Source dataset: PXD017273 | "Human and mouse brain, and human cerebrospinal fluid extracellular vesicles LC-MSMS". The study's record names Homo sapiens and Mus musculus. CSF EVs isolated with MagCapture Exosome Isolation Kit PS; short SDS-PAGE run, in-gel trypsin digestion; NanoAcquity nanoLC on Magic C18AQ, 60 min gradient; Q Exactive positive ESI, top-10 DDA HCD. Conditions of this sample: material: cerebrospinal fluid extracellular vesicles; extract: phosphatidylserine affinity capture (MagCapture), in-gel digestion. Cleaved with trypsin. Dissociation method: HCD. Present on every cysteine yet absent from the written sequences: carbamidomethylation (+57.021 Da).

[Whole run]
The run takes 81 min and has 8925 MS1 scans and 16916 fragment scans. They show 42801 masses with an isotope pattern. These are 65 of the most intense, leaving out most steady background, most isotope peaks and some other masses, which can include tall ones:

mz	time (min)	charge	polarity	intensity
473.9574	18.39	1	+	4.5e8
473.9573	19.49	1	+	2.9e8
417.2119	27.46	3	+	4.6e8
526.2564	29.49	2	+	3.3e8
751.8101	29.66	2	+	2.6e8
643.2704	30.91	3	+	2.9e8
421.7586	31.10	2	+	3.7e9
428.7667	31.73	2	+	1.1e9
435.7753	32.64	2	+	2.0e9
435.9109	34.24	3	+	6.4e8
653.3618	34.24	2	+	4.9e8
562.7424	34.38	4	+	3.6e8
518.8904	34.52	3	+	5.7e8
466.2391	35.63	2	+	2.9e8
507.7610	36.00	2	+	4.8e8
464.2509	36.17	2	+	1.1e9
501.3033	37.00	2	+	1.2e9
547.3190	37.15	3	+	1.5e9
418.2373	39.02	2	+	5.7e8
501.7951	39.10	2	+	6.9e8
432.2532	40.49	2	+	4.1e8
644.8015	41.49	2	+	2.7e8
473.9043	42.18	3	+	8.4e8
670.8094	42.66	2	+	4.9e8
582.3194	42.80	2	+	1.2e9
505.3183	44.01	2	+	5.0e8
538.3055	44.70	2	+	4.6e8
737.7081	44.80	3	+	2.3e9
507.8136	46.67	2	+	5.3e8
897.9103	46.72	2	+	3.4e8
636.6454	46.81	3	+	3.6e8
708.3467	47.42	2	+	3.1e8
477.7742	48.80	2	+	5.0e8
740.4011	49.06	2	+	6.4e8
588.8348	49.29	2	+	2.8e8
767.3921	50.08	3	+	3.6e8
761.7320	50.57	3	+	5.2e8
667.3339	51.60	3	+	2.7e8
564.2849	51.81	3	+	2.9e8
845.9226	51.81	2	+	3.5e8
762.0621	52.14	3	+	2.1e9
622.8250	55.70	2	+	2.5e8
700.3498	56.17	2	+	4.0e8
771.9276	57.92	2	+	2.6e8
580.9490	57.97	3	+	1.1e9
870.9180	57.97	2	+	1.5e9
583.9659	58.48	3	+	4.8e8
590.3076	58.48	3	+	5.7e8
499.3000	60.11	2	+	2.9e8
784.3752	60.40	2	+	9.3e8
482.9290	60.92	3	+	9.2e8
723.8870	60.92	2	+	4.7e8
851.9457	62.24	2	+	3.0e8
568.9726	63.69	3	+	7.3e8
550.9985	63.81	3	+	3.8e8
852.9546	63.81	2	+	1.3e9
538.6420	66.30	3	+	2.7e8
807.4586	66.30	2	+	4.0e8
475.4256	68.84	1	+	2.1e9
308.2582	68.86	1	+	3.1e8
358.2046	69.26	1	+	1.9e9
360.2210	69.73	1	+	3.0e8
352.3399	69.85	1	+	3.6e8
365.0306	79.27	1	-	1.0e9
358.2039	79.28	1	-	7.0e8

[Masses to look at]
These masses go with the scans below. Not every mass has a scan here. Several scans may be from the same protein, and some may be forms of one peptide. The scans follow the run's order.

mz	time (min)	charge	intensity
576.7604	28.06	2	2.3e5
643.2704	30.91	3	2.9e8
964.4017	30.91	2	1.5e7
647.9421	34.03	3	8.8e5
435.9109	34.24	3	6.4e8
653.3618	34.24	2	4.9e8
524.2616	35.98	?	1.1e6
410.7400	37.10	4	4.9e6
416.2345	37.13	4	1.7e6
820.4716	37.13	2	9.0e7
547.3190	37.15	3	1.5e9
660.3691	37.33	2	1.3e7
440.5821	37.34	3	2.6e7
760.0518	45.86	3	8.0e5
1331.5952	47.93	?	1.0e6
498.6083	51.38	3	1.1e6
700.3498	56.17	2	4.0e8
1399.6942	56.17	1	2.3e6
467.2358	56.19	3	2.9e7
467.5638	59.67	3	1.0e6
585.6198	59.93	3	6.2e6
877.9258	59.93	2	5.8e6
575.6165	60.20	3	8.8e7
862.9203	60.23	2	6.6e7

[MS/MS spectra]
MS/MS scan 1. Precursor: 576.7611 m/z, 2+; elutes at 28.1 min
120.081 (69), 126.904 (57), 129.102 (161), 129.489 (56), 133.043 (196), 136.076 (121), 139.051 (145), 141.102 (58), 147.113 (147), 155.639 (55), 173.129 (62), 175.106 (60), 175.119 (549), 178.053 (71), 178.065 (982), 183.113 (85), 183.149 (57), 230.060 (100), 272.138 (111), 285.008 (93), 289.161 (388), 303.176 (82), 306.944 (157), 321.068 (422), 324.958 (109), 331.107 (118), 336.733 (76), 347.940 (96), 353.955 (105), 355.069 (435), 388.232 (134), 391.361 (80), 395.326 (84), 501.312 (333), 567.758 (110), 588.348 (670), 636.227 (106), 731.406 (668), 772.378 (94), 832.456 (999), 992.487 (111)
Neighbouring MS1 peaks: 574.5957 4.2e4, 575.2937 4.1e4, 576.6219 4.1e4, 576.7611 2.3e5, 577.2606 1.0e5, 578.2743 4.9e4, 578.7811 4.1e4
Likeliest peptide: CCTE[Methyl]SLVNR (fairly high, 90%)
Assignments: {"a1": 133.043, "y1": 175.119, "y2-NH3": 272.138, "y2": 289.161, "b2": 321.068, "y3": 388.232, "y4": 501.312, "precursor-H2O^2": 567.758, "y5": 588.348, "y6": 731.406, "y7": 832.456, "y8": 992.487}

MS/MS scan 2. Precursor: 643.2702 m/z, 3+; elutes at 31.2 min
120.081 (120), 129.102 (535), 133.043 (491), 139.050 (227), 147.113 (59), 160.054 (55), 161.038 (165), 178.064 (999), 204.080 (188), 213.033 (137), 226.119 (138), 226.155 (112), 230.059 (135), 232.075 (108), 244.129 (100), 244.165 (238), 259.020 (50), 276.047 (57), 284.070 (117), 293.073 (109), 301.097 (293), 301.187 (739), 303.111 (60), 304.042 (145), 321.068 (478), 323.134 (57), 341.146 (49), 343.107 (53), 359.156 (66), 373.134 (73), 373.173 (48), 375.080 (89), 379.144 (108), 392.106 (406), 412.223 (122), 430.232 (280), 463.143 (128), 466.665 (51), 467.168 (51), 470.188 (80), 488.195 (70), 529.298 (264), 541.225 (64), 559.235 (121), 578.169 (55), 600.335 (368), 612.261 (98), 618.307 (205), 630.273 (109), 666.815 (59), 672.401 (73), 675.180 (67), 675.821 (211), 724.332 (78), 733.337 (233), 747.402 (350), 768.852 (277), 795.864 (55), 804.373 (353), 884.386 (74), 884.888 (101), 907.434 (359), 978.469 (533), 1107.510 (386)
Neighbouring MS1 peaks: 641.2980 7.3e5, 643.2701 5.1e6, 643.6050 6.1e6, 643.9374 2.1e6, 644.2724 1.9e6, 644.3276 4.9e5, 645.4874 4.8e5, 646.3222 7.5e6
Likeliest peptide: CCAADDKEACFAVEGPK (high, 99%)
Assignments: {"immonium F": 120.081, "y1-H2O": 129.102, "a1": 133.043, "y1": 147.113, "int CA-CO": 204.080, "y2-H2O": 226.155, "int CA": 232.075, "int DK": 244.129, "y2": 244.165, "a2": 293.073, "y3": 301.187, "int CAA": 303.111, "b2": 321.068, "int DDK": 359.156, "int AADD": 373.134, "int DKE": 373.173, "int ACF": 379.144, "b3": 392.106, "y4-H2O": 412.223, "y4": 430.232, "b4": 463.143, "b8-H2O^2": 466.665, "b8-H2O^2 13C": 467.168, "int DDKE": 488.195, "y5": 529.298, "b5": 578.169, "y6": 600.335, "y11^2": 618.307, "y12-H2O^2": 666.815, "b6-H2O": 675.180, "y12^2": 675.821, "y13-H2O^2": 724.332, "y13^2": 733.337, "y7": 747.402, "y14^2": 768.852, "y15-NH3^2": 795.864, "y15^2": 804.373, "y16^2": 884.386, "y16^2 13C": 884.888, "y8": 907.434, "y9": 978.469, "y10": 1107.510}

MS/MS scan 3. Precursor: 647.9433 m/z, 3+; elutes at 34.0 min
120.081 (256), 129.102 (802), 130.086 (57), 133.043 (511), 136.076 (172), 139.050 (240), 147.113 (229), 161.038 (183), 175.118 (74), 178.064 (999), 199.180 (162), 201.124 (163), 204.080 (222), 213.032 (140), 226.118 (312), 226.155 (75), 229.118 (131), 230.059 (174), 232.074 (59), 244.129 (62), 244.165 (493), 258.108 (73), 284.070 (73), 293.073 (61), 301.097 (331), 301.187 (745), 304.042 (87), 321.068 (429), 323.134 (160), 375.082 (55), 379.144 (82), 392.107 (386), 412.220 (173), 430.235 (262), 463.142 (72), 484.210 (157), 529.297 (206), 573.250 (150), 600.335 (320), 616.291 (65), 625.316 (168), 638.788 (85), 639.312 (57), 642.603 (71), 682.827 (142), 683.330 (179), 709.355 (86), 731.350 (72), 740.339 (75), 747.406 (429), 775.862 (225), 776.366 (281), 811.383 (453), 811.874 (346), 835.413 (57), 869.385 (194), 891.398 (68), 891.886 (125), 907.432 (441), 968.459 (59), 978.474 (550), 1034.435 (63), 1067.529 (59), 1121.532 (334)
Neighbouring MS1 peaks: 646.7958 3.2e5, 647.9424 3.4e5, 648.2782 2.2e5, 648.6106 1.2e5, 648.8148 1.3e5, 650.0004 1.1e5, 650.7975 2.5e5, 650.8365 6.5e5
Compared with scan 2, the neutral mass is about 14.02 Da heavier. Recurring here: that scan's y2, y3, y4, y5, y6, y7, y8 and y9. Shifted by that mass, divided by the ion's charge: that scan's y10 to 1121.532, y11^2 to 625.316, y12^2 to 682.827, y13^2 to 740.339, y14^2 to 775.862.
Likeliest peptide: CCAADDKE[Methyl]ACFAVEGPK (fairly high, 90%)
Assignments: {"immonium F": 120.081, "y1-H2O": 129.102, "y1-NH3": 130.086, "a1": 133.043, "y1": 147.113, "int VE-CO": 201.124, "int CA-CO": 204.080, "y2-H2O": 226.155, "int VE": 229.118, "int CA": 232.074, "int DK": 244.129, "y2": 244.165, "int AAD": 258.108, "a2": 293.073, "y3": 301.187, "b2": 321.068, "int ACF": 379.144, "b3": 392.107, "y4-H2O": 412.220, "y4": 430.235, "b4": 463.142, "y5": 529.297, "y6": 600.335, "y11^2": 625.316, "y12^2": 682.827, "y12^2 13C": 683.330, "y13^2": 740.339, "y7": 747.406, "y14^2": 775.862, "y14^2 13C": 776.366, "y15^2": 811.383, "y16^2": 891.398, "y8": 907.432, "y9": 978.474, "y10": 1121.532}

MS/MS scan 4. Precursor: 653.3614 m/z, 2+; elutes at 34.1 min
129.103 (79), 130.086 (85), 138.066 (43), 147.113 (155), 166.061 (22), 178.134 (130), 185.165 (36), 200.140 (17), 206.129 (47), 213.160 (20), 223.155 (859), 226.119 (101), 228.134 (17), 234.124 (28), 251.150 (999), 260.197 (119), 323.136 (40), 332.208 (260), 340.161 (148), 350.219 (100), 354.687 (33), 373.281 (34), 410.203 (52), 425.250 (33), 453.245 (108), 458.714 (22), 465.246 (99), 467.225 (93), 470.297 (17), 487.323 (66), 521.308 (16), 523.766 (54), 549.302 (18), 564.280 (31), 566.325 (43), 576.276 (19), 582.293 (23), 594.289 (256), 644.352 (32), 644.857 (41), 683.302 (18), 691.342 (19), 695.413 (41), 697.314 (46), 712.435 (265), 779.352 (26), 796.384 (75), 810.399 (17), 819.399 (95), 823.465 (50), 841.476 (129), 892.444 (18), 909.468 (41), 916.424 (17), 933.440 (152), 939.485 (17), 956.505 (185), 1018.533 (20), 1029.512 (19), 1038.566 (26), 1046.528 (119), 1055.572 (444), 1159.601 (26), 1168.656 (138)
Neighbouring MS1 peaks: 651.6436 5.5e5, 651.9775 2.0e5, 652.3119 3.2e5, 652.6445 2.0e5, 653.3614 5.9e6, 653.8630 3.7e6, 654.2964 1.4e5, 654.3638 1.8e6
Likeliest peptide: HLVDEPQNLIK (high, 99%)
Assignments: {"y1-H2O": 129.103, "y1-NH3": 130.086, "y1": 147.113, "int LV-CO": 185.165, "int NL-CO": 200.140, "int LV": 213.160, "a2": 223.155, "int PQ": 226.119, "int NL": 228.134, "b2": 251.150, "y2": 260.197, "b3-H2O": 332.208, "int PQN": 340.161, "b3": 350.219, "y3": 373.281, "b7^2": 410.203, "int PQNL": 453.245, "b8-NH3^2": 458.714, "b4": 465.246, "b8^2": 467.225, "y4-NH3": 470.297, "y4": 487.323, "b9^2": 523.766, "b5-H2O": 576.276, "b5": 594.289, "precursor-H2O^2": 644.352, "precursor-H2O^2 13C": 644.857, "b6": 691.342, "y6-NH3": 695.413, "y6": 712.435, "b7": 819.399, "y7-H2O": 823.465, "y7": 841.476, "b8-NH3": 916.424, "b8": 933.440, "y8-NH3": 939.485, "y8": 956.505, "a9": 1018.533, "b9": 1046.528, "y9": 1055.572, "b10": 1159.601, "y10": 1168.656}

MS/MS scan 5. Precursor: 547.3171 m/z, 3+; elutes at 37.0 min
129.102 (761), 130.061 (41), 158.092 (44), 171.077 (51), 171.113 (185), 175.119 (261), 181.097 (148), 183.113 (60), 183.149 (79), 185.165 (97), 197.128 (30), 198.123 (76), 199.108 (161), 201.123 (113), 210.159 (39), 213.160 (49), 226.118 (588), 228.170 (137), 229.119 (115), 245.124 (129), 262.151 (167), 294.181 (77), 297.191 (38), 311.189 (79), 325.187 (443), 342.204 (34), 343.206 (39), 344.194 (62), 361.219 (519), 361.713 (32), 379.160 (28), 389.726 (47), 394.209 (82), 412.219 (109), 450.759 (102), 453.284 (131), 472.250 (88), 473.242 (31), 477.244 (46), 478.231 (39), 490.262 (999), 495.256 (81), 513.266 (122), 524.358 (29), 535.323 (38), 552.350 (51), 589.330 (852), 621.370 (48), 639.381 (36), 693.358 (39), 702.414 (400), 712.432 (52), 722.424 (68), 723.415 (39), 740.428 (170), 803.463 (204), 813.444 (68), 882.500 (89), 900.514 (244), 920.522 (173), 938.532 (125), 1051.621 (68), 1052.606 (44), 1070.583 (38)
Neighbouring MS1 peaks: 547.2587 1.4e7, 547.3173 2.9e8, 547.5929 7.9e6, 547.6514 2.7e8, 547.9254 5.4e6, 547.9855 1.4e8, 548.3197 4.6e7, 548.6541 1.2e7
Likeliest peptide: KVPQVSTPTLVEVSR (high, 99%)
Assignments: {"y1-NH3": 158.092, "int TP-CO": 171.113, "y1": 175.119, "int TP-H2O": 181.097, "int LV-CO": 185.165, "int VP": 197.128, "int PQ-CO": 198.123, "int TP": 199.108, "int VE-CO": 201.123, "b2-H2O": 210.159, "int LV": 213.160, "int PQ": 226.118, "b2": 228.170, "int VE": 229.119, "y2-NH3": 245.124, "y2": 262.151, "b6-H2O^2": 311.189, "int VPQ": 325.187, "int LVE": 342.204, "y3-H2O": 343.206, "y3-NH3": 344.194, "y3": 361.219, "b7-H2O^2": 361.713, "int PQVS": 412.219, "y8^2": 450.759, "b4": 453.284, "y4-H2O": 472.250, "y4": 490.262, "int PQVST": 513.266, "a5": 524.358, "b5-NH3": 535.323, "b5": 552.350, "y5": 589.330, "b6-H2O": 621.370, "b6": 639.381, "y6": 702.414, "a7": 712.432, "b7-H2O": 722.424, "b7": 740.428, "y7": 803.463, "y8-H2O": 882.500, "y8": 900.514, "b9-H2O": 920.522, "b9": 938.532, "b10": 1051.621, "y10-H2O": 1070.583}

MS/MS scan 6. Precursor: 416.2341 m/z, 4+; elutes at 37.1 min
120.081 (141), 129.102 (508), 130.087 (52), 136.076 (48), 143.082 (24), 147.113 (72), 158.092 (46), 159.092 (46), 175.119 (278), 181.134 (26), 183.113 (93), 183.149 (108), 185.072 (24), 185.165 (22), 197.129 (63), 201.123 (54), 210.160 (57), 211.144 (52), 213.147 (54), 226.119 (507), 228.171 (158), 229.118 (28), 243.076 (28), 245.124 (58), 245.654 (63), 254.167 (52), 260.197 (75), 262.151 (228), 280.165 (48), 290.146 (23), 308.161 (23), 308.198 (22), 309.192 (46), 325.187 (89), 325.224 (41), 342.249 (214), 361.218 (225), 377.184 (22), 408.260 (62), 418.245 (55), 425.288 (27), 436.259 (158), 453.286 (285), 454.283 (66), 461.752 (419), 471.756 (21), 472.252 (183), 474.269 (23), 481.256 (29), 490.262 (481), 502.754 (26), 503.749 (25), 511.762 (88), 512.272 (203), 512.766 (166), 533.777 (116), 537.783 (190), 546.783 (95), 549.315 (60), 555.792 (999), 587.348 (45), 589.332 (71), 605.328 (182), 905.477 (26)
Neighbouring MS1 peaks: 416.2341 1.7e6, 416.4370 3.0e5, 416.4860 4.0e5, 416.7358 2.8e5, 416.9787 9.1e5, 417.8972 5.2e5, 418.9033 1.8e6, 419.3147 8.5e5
Likeliest peptide: no reliable match

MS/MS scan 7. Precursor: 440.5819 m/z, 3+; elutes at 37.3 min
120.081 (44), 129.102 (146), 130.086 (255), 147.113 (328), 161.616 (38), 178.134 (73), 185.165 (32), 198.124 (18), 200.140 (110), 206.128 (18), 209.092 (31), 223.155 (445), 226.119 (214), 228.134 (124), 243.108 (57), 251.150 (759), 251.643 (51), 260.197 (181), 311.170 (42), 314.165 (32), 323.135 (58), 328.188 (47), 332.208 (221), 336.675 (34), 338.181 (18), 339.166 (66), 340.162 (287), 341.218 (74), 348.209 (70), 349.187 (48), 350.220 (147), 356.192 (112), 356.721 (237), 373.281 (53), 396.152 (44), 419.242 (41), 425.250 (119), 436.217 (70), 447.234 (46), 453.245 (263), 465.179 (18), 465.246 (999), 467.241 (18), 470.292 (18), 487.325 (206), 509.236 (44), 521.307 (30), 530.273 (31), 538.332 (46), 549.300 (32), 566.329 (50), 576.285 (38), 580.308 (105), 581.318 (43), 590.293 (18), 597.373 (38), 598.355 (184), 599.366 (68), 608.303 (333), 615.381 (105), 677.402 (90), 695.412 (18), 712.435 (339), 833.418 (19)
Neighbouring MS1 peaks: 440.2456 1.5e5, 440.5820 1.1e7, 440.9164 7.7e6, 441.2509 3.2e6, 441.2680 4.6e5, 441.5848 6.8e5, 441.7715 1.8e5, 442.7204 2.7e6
Relative to scan 4, the neutral mass is about 14.02 Da heavier. The peaks in common include that scan's b2, b3, b4, y1, y2, y3, y4 and y6. Moved by the same mass: scan 4's b5 to 608.303, b7 to 833.418.
Likeliest peptide: HLVDE[Methyl]PQNLIK (fairly high, 90%)
Assignments: {"y1-H2O": 129.102, "y1-NH3": 130.086, "y1": 147.113, "int PQ-CO": 198.124, "int NL-CO": 200.140, "a2": 223.155, "int PQ": 226.119, "int NL": 228.134, "int QN": 243.108, "b2": 251.150, "y2": 260.197, "int LVD": 328.188, "b3-H2O": 332.208, "int PQN": 340.162, "int NLI": 341.218, "y6-NH3^2": 348.209, "b3": 350.220, "int QNL": 356.192, "y6^2": 356.721, "y3": 373.281, "y7-H2O^2": 419.242, "b4-H2O": 447.234, "int PQNL": 453.245, "b4": 465.246, "y4-NH3": 470.292, "y4": 487.325, "int PQNLI": 566.329, "a5": 580.308, "b5-H2O": 590.293, "y5-NH3": 598.355, "b5": 608.303, "y5": 615.381, "y6-NH3": 695.412, "y6": 712.435, "b7": 833.418}

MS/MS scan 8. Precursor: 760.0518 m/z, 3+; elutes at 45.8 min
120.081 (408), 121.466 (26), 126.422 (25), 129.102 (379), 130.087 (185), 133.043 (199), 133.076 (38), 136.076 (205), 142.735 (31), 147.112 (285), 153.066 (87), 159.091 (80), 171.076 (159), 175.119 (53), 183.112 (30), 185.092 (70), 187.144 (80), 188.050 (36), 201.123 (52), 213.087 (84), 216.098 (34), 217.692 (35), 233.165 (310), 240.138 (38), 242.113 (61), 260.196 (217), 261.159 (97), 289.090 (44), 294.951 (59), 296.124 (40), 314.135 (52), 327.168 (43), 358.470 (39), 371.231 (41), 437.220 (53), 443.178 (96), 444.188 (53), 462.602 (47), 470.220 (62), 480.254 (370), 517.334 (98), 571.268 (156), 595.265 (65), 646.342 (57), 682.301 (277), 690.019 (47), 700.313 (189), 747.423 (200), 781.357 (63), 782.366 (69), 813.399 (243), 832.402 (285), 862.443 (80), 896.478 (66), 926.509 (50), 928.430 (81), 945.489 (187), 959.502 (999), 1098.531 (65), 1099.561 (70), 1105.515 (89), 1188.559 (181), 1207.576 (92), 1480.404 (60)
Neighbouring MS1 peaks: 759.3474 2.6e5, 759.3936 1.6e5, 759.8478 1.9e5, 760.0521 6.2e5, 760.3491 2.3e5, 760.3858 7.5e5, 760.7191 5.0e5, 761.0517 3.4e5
Likeliest peptide: LFTFHADICTLPDTEKQ[Deamidated]IK (fairly high, 90%)
Assignments: {"immonium F": 120.081, "y1-H2O": 129.102, "y1-NH3": 130.087, "immonium C(cam)": 133.043, "y1": 147.112, "int PD-CO": 185.092, "int PD": 213.087, "a2": 233.165, "y2": 260.196, "b2": 261.159, "int PDT-H2O": 296.124, "int PDT": 314.135, "y3-H2O": 371.231, "int PDTE": 443.178, "y8^2": 480.254, "y4": 517.334, "int PDTEK": 571.268, "b5": 646.342, "int PDTEKQ[Deamidated]": 700.313, "y6": 747.423, "b7": 832.402, "y7": 862.443, "b8": 945.489, "y8": 959.502, "b9": 1105.515, "b10-H2O": 1188.559}

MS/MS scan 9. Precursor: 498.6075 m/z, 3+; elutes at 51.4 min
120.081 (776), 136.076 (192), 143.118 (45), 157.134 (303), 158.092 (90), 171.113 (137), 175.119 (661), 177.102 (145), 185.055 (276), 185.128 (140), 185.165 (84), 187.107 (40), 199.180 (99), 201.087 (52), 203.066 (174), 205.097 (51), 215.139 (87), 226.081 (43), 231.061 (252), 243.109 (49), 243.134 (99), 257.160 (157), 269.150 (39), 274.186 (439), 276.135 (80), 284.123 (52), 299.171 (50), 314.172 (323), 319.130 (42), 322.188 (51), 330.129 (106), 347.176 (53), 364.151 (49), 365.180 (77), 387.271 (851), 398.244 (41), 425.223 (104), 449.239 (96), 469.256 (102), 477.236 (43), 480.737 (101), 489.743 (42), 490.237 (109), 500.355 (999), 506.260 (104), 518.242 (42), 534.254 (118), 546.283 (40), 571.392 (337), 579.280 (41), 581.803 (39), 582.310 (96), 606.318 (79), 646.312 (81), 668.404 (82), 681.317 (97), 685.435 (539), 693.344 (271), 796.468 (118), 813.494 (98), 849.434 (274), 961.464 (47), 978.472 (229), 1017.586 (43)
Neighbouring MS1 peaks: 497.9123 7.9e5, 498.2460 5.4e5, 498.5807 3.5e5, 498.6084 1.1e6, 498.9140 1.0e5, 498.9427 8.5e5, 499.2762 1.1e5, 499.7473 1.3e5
Likeliest peptide: LGE[Methyl]YGFQNAILVR (low, 45%) / LGE[Methyl]YGFQNALIVR (low, 45%)
Assignments under the best match: {"immonium F": 120.081, "immonium Y": 136.076, "a2": 143.118, "int AI-CO": 157.134, "y1-NH3": 158.092, "b2": 171.113, "y1": 175.119, "int GF-CO": 177.102, "int AI": 185.128, "int GE[Methyl]": 201.087, "int GF": 205.097, "int QN": 243.109, "y2-NH3": 257.160, "y2": 274.186, "int FQ": 276.135, "int NAI": 299.171, "b3": 314.172, "int GE[Methyl]Y": 364.151, "y3": 387.271, "a4": 449.239, "b4": 477.236, "y4": 500.355, "a5": 506.260, "b5": 534.254, "y5": 571.392, "y10-NH3^2": 582.310, "y6-NH3": 668.404, "b6": 681.317, "y6": 685.435, "y7-NH3": 796.468, "y7": 813.494, "y9": 1017.586}

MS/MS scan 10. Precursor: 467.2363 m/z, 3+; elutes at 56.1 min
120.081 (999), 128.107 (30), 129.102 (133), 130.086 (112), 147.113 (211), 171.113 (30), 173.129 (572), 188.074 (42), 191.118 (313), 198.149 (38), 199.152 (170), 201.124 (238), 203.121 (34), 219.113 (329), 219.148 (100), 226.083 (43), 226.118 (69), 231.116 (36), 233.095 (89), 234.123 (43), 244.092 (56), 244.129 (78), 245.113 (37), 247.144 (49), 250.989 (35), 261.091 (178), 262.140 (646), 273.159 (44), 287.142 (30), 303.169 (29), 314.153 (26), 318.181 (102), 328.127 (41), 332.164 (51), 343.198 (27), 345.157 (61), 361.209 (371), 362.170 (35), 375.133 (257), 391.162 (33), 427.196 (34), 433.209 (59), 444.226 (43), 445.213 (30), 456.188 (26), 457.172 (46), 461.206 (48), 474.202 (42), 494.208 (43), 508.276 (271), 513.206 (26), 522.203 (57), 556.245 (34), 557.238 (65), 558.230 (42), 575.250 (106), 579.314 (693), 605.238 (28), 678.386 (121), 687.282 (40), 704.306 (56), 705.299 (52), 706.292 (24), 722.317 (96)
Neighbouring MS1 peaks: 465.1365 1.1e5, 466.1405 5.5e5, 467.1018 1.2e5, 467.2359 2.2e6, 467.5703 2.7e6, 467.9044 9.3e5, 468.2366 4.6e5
Likeliest peptide: TVMENFVAFVDK (high, 99%)
Assignments: {"immonium F": 120.081, "y1-H2O": 129.102, "y1-NH3": 130.086, "y1": 147.113, "int VA": 171.113, "a2": 173.129, "int AF-CO": 191.118, "b2": 201.124, "int VM-CO": 203.121, "int AF": 219.113, "int FV-CO": 219.148, "int EN-H2O": 226.083, "int VM": 231.116, "int ME-CO": 233.095, "int EN": 244.092, "y2-H2O": 244.129, "y2-NH3": 245.113, "int FV": 247.144, "int ME": 261.091, "y2": 262.140, "b3-H2O": 314.153, "int FVA": 318.181, "b3": 332.164, "y3-H2O": 343.198, "y3": 361.209, "int FVD": 362.170, "int MEN": 375.133, "int ENF": 391.162, "a4": 433.209, "b4": 461.206, "int VMEN": 474.202, "y4": 508.276, "int MENF": 522.203, "b5-H2O": 557.238, "b5": 575.250, "y5": 579.314, "y6": 678.386, "b6-H2O": 704.306, "b6-NH3": 705.299, "b6": 722.317}

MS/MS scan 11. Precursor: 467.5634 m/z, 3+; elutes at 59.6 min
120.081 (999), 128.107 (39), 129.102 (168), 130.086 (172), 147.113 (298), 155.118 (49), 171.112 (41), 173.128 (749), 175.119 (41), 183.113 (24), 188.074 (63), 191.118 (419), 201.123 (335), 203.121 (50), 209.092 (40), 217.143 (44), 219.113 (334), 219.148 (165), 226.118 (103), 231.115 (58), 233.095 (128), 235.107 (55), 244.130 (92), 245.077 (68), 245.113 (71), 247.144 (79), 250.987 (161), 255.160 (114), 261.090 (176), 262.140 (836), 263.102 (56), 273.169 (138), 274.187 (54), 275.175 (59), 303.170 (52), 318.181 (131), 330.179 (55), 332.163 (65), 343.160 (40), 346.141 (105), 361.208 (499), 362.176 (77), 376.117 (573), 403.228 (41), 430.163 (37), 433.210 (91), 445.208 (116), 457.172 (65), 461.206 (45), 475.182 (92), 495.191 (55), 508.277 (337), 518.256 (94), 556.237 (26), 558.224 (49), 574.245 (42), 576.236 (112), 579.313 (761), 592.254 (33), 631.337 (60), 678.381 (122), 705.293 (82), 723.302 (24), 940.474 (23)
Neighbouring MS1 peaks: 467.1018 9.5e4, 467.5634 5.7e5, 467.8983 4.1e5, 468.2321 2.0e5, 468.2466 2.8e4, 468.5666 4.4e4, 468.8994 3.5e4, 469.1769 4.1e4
Compared with scan 10, this peptide measures about 0.98 Da heavier. The peaks in common include scan 10's b3, b4, y1, y2, y3, y4, y5 and y6. Moved by the same mass: scan 10's b5 to 576.236, b6 to 723.302.
Likeliest peptide: TVMEN[Deamidated]FVAFVDK (high, 99%)
Assignments: {"immonium F": 120.081, "y1-H2O": 129.102, "y1-NH3": 130.086, "y1": 147.113, "int VA": 171.112, "a2": 173.128, "b2-H2O": 183.113, "int AF-CO": 191.118, "b2": 201.123, "int VM-CO": 203.121, "int AF": 219.113, "int FV-CO": 219.148, "int VM": 231.115, "int ME-CO": 233.095, "int N[Deamidated]F-CO": 235.107, "y2-H2O": 244.130, "int EN[Deamidated]": 245.077, "y2-NH3": 245.113, "int FV": 247.144, "int ME": 261.090, "y2": 262.140, "int N[Deamidated]F": 263.102, "int FVA": 318.181, "b3": 332.163, "y3": 361.208, "int MEN[Deamidated]": 376.117, "a4": 433.210, "b4": 461.206, "int VMEN[Deamidated]": 475.182, "y4": 508.277, "b5-H2O": 558.224, "b5": 576.236, "y5": 579.313, "y6": 678.381, "b6-H2O": 705.293, "b6": 723.302, "y8": 940.474}

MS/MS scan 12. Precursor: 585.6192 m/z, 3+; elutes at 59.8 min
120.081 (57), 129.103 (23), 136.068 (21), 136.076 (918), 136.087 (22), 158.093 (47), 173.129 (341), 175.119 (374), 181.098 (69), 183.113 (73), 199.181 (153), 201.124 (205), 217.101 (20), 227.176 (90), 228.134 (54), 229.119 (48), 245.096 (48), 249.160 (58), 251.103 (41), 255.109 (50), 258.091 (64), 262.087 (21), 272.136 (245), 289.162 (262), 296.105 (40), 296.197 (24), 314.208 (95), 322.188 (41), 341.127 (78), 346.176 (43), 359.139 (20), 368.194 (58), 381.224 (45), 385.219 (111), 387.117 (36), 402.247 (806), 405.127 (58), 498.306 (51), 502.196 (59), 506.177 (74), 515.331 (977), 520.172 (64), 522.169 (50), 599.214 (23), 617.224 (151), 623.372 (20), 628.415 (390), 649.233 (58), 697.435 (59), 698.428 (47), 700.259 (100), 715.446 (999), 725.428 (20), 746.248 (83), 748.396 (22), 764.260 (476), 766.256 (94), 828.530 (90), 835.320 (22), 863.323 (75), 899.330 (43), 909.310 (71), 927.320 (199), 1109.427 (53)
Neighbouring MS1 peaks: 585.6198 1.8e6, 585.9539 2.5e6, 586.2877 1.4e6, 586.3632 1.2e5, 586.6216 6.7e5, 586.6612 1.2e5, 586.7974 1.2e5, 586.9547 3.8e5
Likeliest peptide: M[Oxidation]PCTE[Methyl]DYLSLILNR (fairly high, 90%)
Assignments: {"immonium Y": 136.076, "y1-NH3": 158.093, "int LS-CO": 173.129, "y1": 175.119, "b2-CH4SO": 181.098, "int LS-H2O": 183.113, "int LI-CO": 199.181, "int LS": 201.124, "a2": 217.101, "int LI": 227.176, "int LN": 228.134, "b2": 245.096, "int PC": 258.091, "int CT": 262.087, "y2-NH3": 272.136, "y2": 289.162, "int LSL-H2O": 296.197, "int LSL": 314.208, "b3-CH4SO": 341.127, "int PCT": 359.139, "y3-NH3": 385.219, "b3-H2O": 387.117, "y3": 402.247, "b3": 405.127, "y4-NH3": 498.306, "int PCTE[Methyl]": 502.196, "b4": 506.177, "y4": 515.331, "int CTE[Methyl]D": 520.172, "int PCTE[Methyl]D": 617.224, "y5": 628.415, "b5": 649.233, "y6-H2O": 697.435, "b6-CH4SO": 700.259, "y6": 715.446, "b6-H2O": 746.248, "b6": 764.260, "y7": 828.530, "b7-CH4SO": 863.323, "a7": 899.330, "b7-H2O": 909.310, "b7": 927.320, "b9-H2O": 1109.427}

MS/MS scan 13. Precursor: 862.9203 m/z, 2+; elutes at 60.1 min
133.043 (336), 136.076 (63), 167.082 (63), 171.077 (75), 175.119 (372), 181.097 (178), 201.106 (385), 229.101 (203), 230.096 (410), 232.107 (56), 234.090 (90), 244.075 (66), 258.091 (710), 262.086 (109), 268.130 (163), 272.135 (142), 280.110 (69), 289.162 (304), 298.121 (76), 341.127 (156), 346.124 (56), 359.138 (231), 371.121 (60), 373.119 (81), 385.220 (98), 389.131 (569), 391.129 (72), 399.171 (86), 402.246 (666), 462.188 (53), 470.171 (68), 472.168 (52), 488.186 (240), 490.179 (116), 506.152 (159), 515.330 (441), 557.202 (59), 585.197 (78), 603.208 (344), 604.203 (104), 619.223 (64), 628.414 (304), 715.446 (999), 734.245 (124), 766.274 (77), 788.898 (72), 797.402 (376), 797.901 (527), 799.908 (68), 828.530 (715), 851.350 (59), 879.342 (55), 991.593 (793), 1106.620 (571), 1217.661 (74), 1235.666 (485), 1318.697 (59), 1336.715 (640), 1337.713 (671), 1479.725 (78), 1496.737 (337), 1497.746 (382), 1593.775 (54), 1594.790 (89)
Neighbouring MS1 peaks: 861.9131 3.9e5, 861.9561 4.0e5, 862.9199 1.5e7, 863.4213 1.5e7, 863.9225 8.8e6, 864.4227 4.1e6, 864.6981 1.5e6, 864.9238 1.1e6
Against scan 12, this peptide measures about 30.01 Da lighter. The peaks in common include scan 12's y1, y2, y3, y4, y5, y6 and y7. Shifted by that mass: scan 12's b5 to 619.223, b6 to 734.245.
Likeliest peptide: MPCTEDYLSLILNR (high, 99%)
Assignments: {"immonium C(cam)": 133.043, "immonium Y": 136.076, "y1": 175.119, "a2": 201.106, "b2": 229.101, "int PC-CO": 230.096, "int CT-CO": 234.090, "int CT-H2O": 244.075, "int PC": 258.091, "int CT": 262.086, "y2-NH3": 272.135, "y2": 289.162, "int PCT-H2O": 341.127, "int TED": 346.124, "int PCT": 359.138, "b3-H2O": 371.121, "int CTE-H2O": 373.119, "y3-NH3": 385.220, "b3": 389.131, "int CTE": 391.129, "y3": 402.246, "b4-H2O": 472.168, "b4": 490.179, "int CTED": 506.152, "y4": 515.330, "int PCTED": 603.208, "b5": 619.223, "y5": 628.414, "y6": 715.446, "b6": 734.245, "int PCTEDY": 766.274, "y13^2": 797.402, "y13^2 13C": 797.901, "y7": 828.530, "y8": 991.593, "y9": 1106.620, "y10-H2O": 1217.661, "y10": 1235.666, "y11-H2O": 1318.697, "y11": 1336.715, "y11 13C": 1337.713, "y12-NH3": 1479.725, "y12": 1496.737, "y12 13C": 1497.746}

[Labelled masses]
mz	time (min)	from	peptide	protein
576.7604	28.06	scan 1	CCTE[Methyl]SLVNR	ALB of Bos taurus, a contaminant
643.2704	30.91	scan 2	CCAADDKEACFAVEGPK	ALB of Bos taurus, a contaminant
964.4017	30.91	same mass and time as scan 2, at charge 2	CCAADDKEACFAVEGPK	ALB of Bos taurus, a contaminant
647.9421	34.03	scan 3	CCAADDKE[Methyl]ACFAVEGPK	ALB of Bos taurus, a contaminant
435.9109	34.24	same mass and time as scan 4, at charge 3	HLVDEPQNLIK	ALB of Bos taurus, a contaminant
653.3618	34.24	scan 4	HLVDEPQNLIK	ALB of Bos taurus, a contaminant
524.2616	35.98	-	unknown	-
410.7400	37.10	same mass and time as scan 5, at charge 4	KVPQVSTPTLVEVSR	ALB of Bos taurus, a contaminant
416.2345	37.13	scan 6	unknown	-
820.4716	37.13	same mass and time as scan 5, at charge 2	KVPQVSTPTLVEVSR	ALB of Bos taurus, a contaminant
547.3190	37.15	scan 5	KVPQVSTPTLVEVSR	ALB of Bos taurus, a contaminant
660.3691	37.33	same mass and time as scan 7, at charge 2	HLVDE[Methyl]PQNLIK	ALB of Bos taurus, a contaminant
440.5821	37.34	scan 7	HLVDE[Methyl]PQNLIK	ALB of Bos taurus, a contaminant
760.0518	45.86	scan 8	LFTFHADICTLPDTEKQ[Deamidated]IK	ALB of Bos taurus, a contaminant
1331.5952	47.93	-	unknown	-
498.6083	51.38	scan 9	LGE[Methyl]YGFQNAILVR (I or L uncertain)	ALB of Bos taurus, a contaminant
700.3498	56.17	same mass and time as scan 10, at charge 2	TVMENFVAFVDK	ALB of Bos taurus, a contaminant
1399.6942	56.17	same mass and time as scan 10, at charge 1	TVMENFVAFVDK	ALB of Bos taurus, a contaminant
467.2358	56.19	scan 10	TVMENFVAFVDK	ALB of Bos taurus, a contaminant
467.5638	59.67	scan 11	TVMEN[Deamidated]FVAFVDK	ALB of Bos taurus, a contaminant
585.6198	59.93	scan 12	M[Oxidation]PCTE[Methyl]DYLSLILNR	ALB of Bos taurus, a contaminant
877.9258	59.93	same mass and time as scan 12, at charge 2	M[Oxidation]PCTE[Methyl]DYLSLILNR	ALB of Bos taurus, a contaminant
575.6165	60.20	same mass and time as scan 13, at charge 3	MPCTEDYLSLILNR	ALB of Bos taurus, a contaminant
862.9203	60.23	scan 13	MPCTEDYLSLILNR	ALB of Bos taurus, a contaminant

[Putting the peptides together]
- Scans 1, 2, 3, 4, 5, 7, 8, 9, 10, 11, 12 and 13: 8 peptides of Albumin (ALB, P02769, Bos taurus), a common contaminant. These scans cover residues 402-412, 421-433, 437-451, 469-482, 499-507, 529-547 and 569-597 of its 607 residues.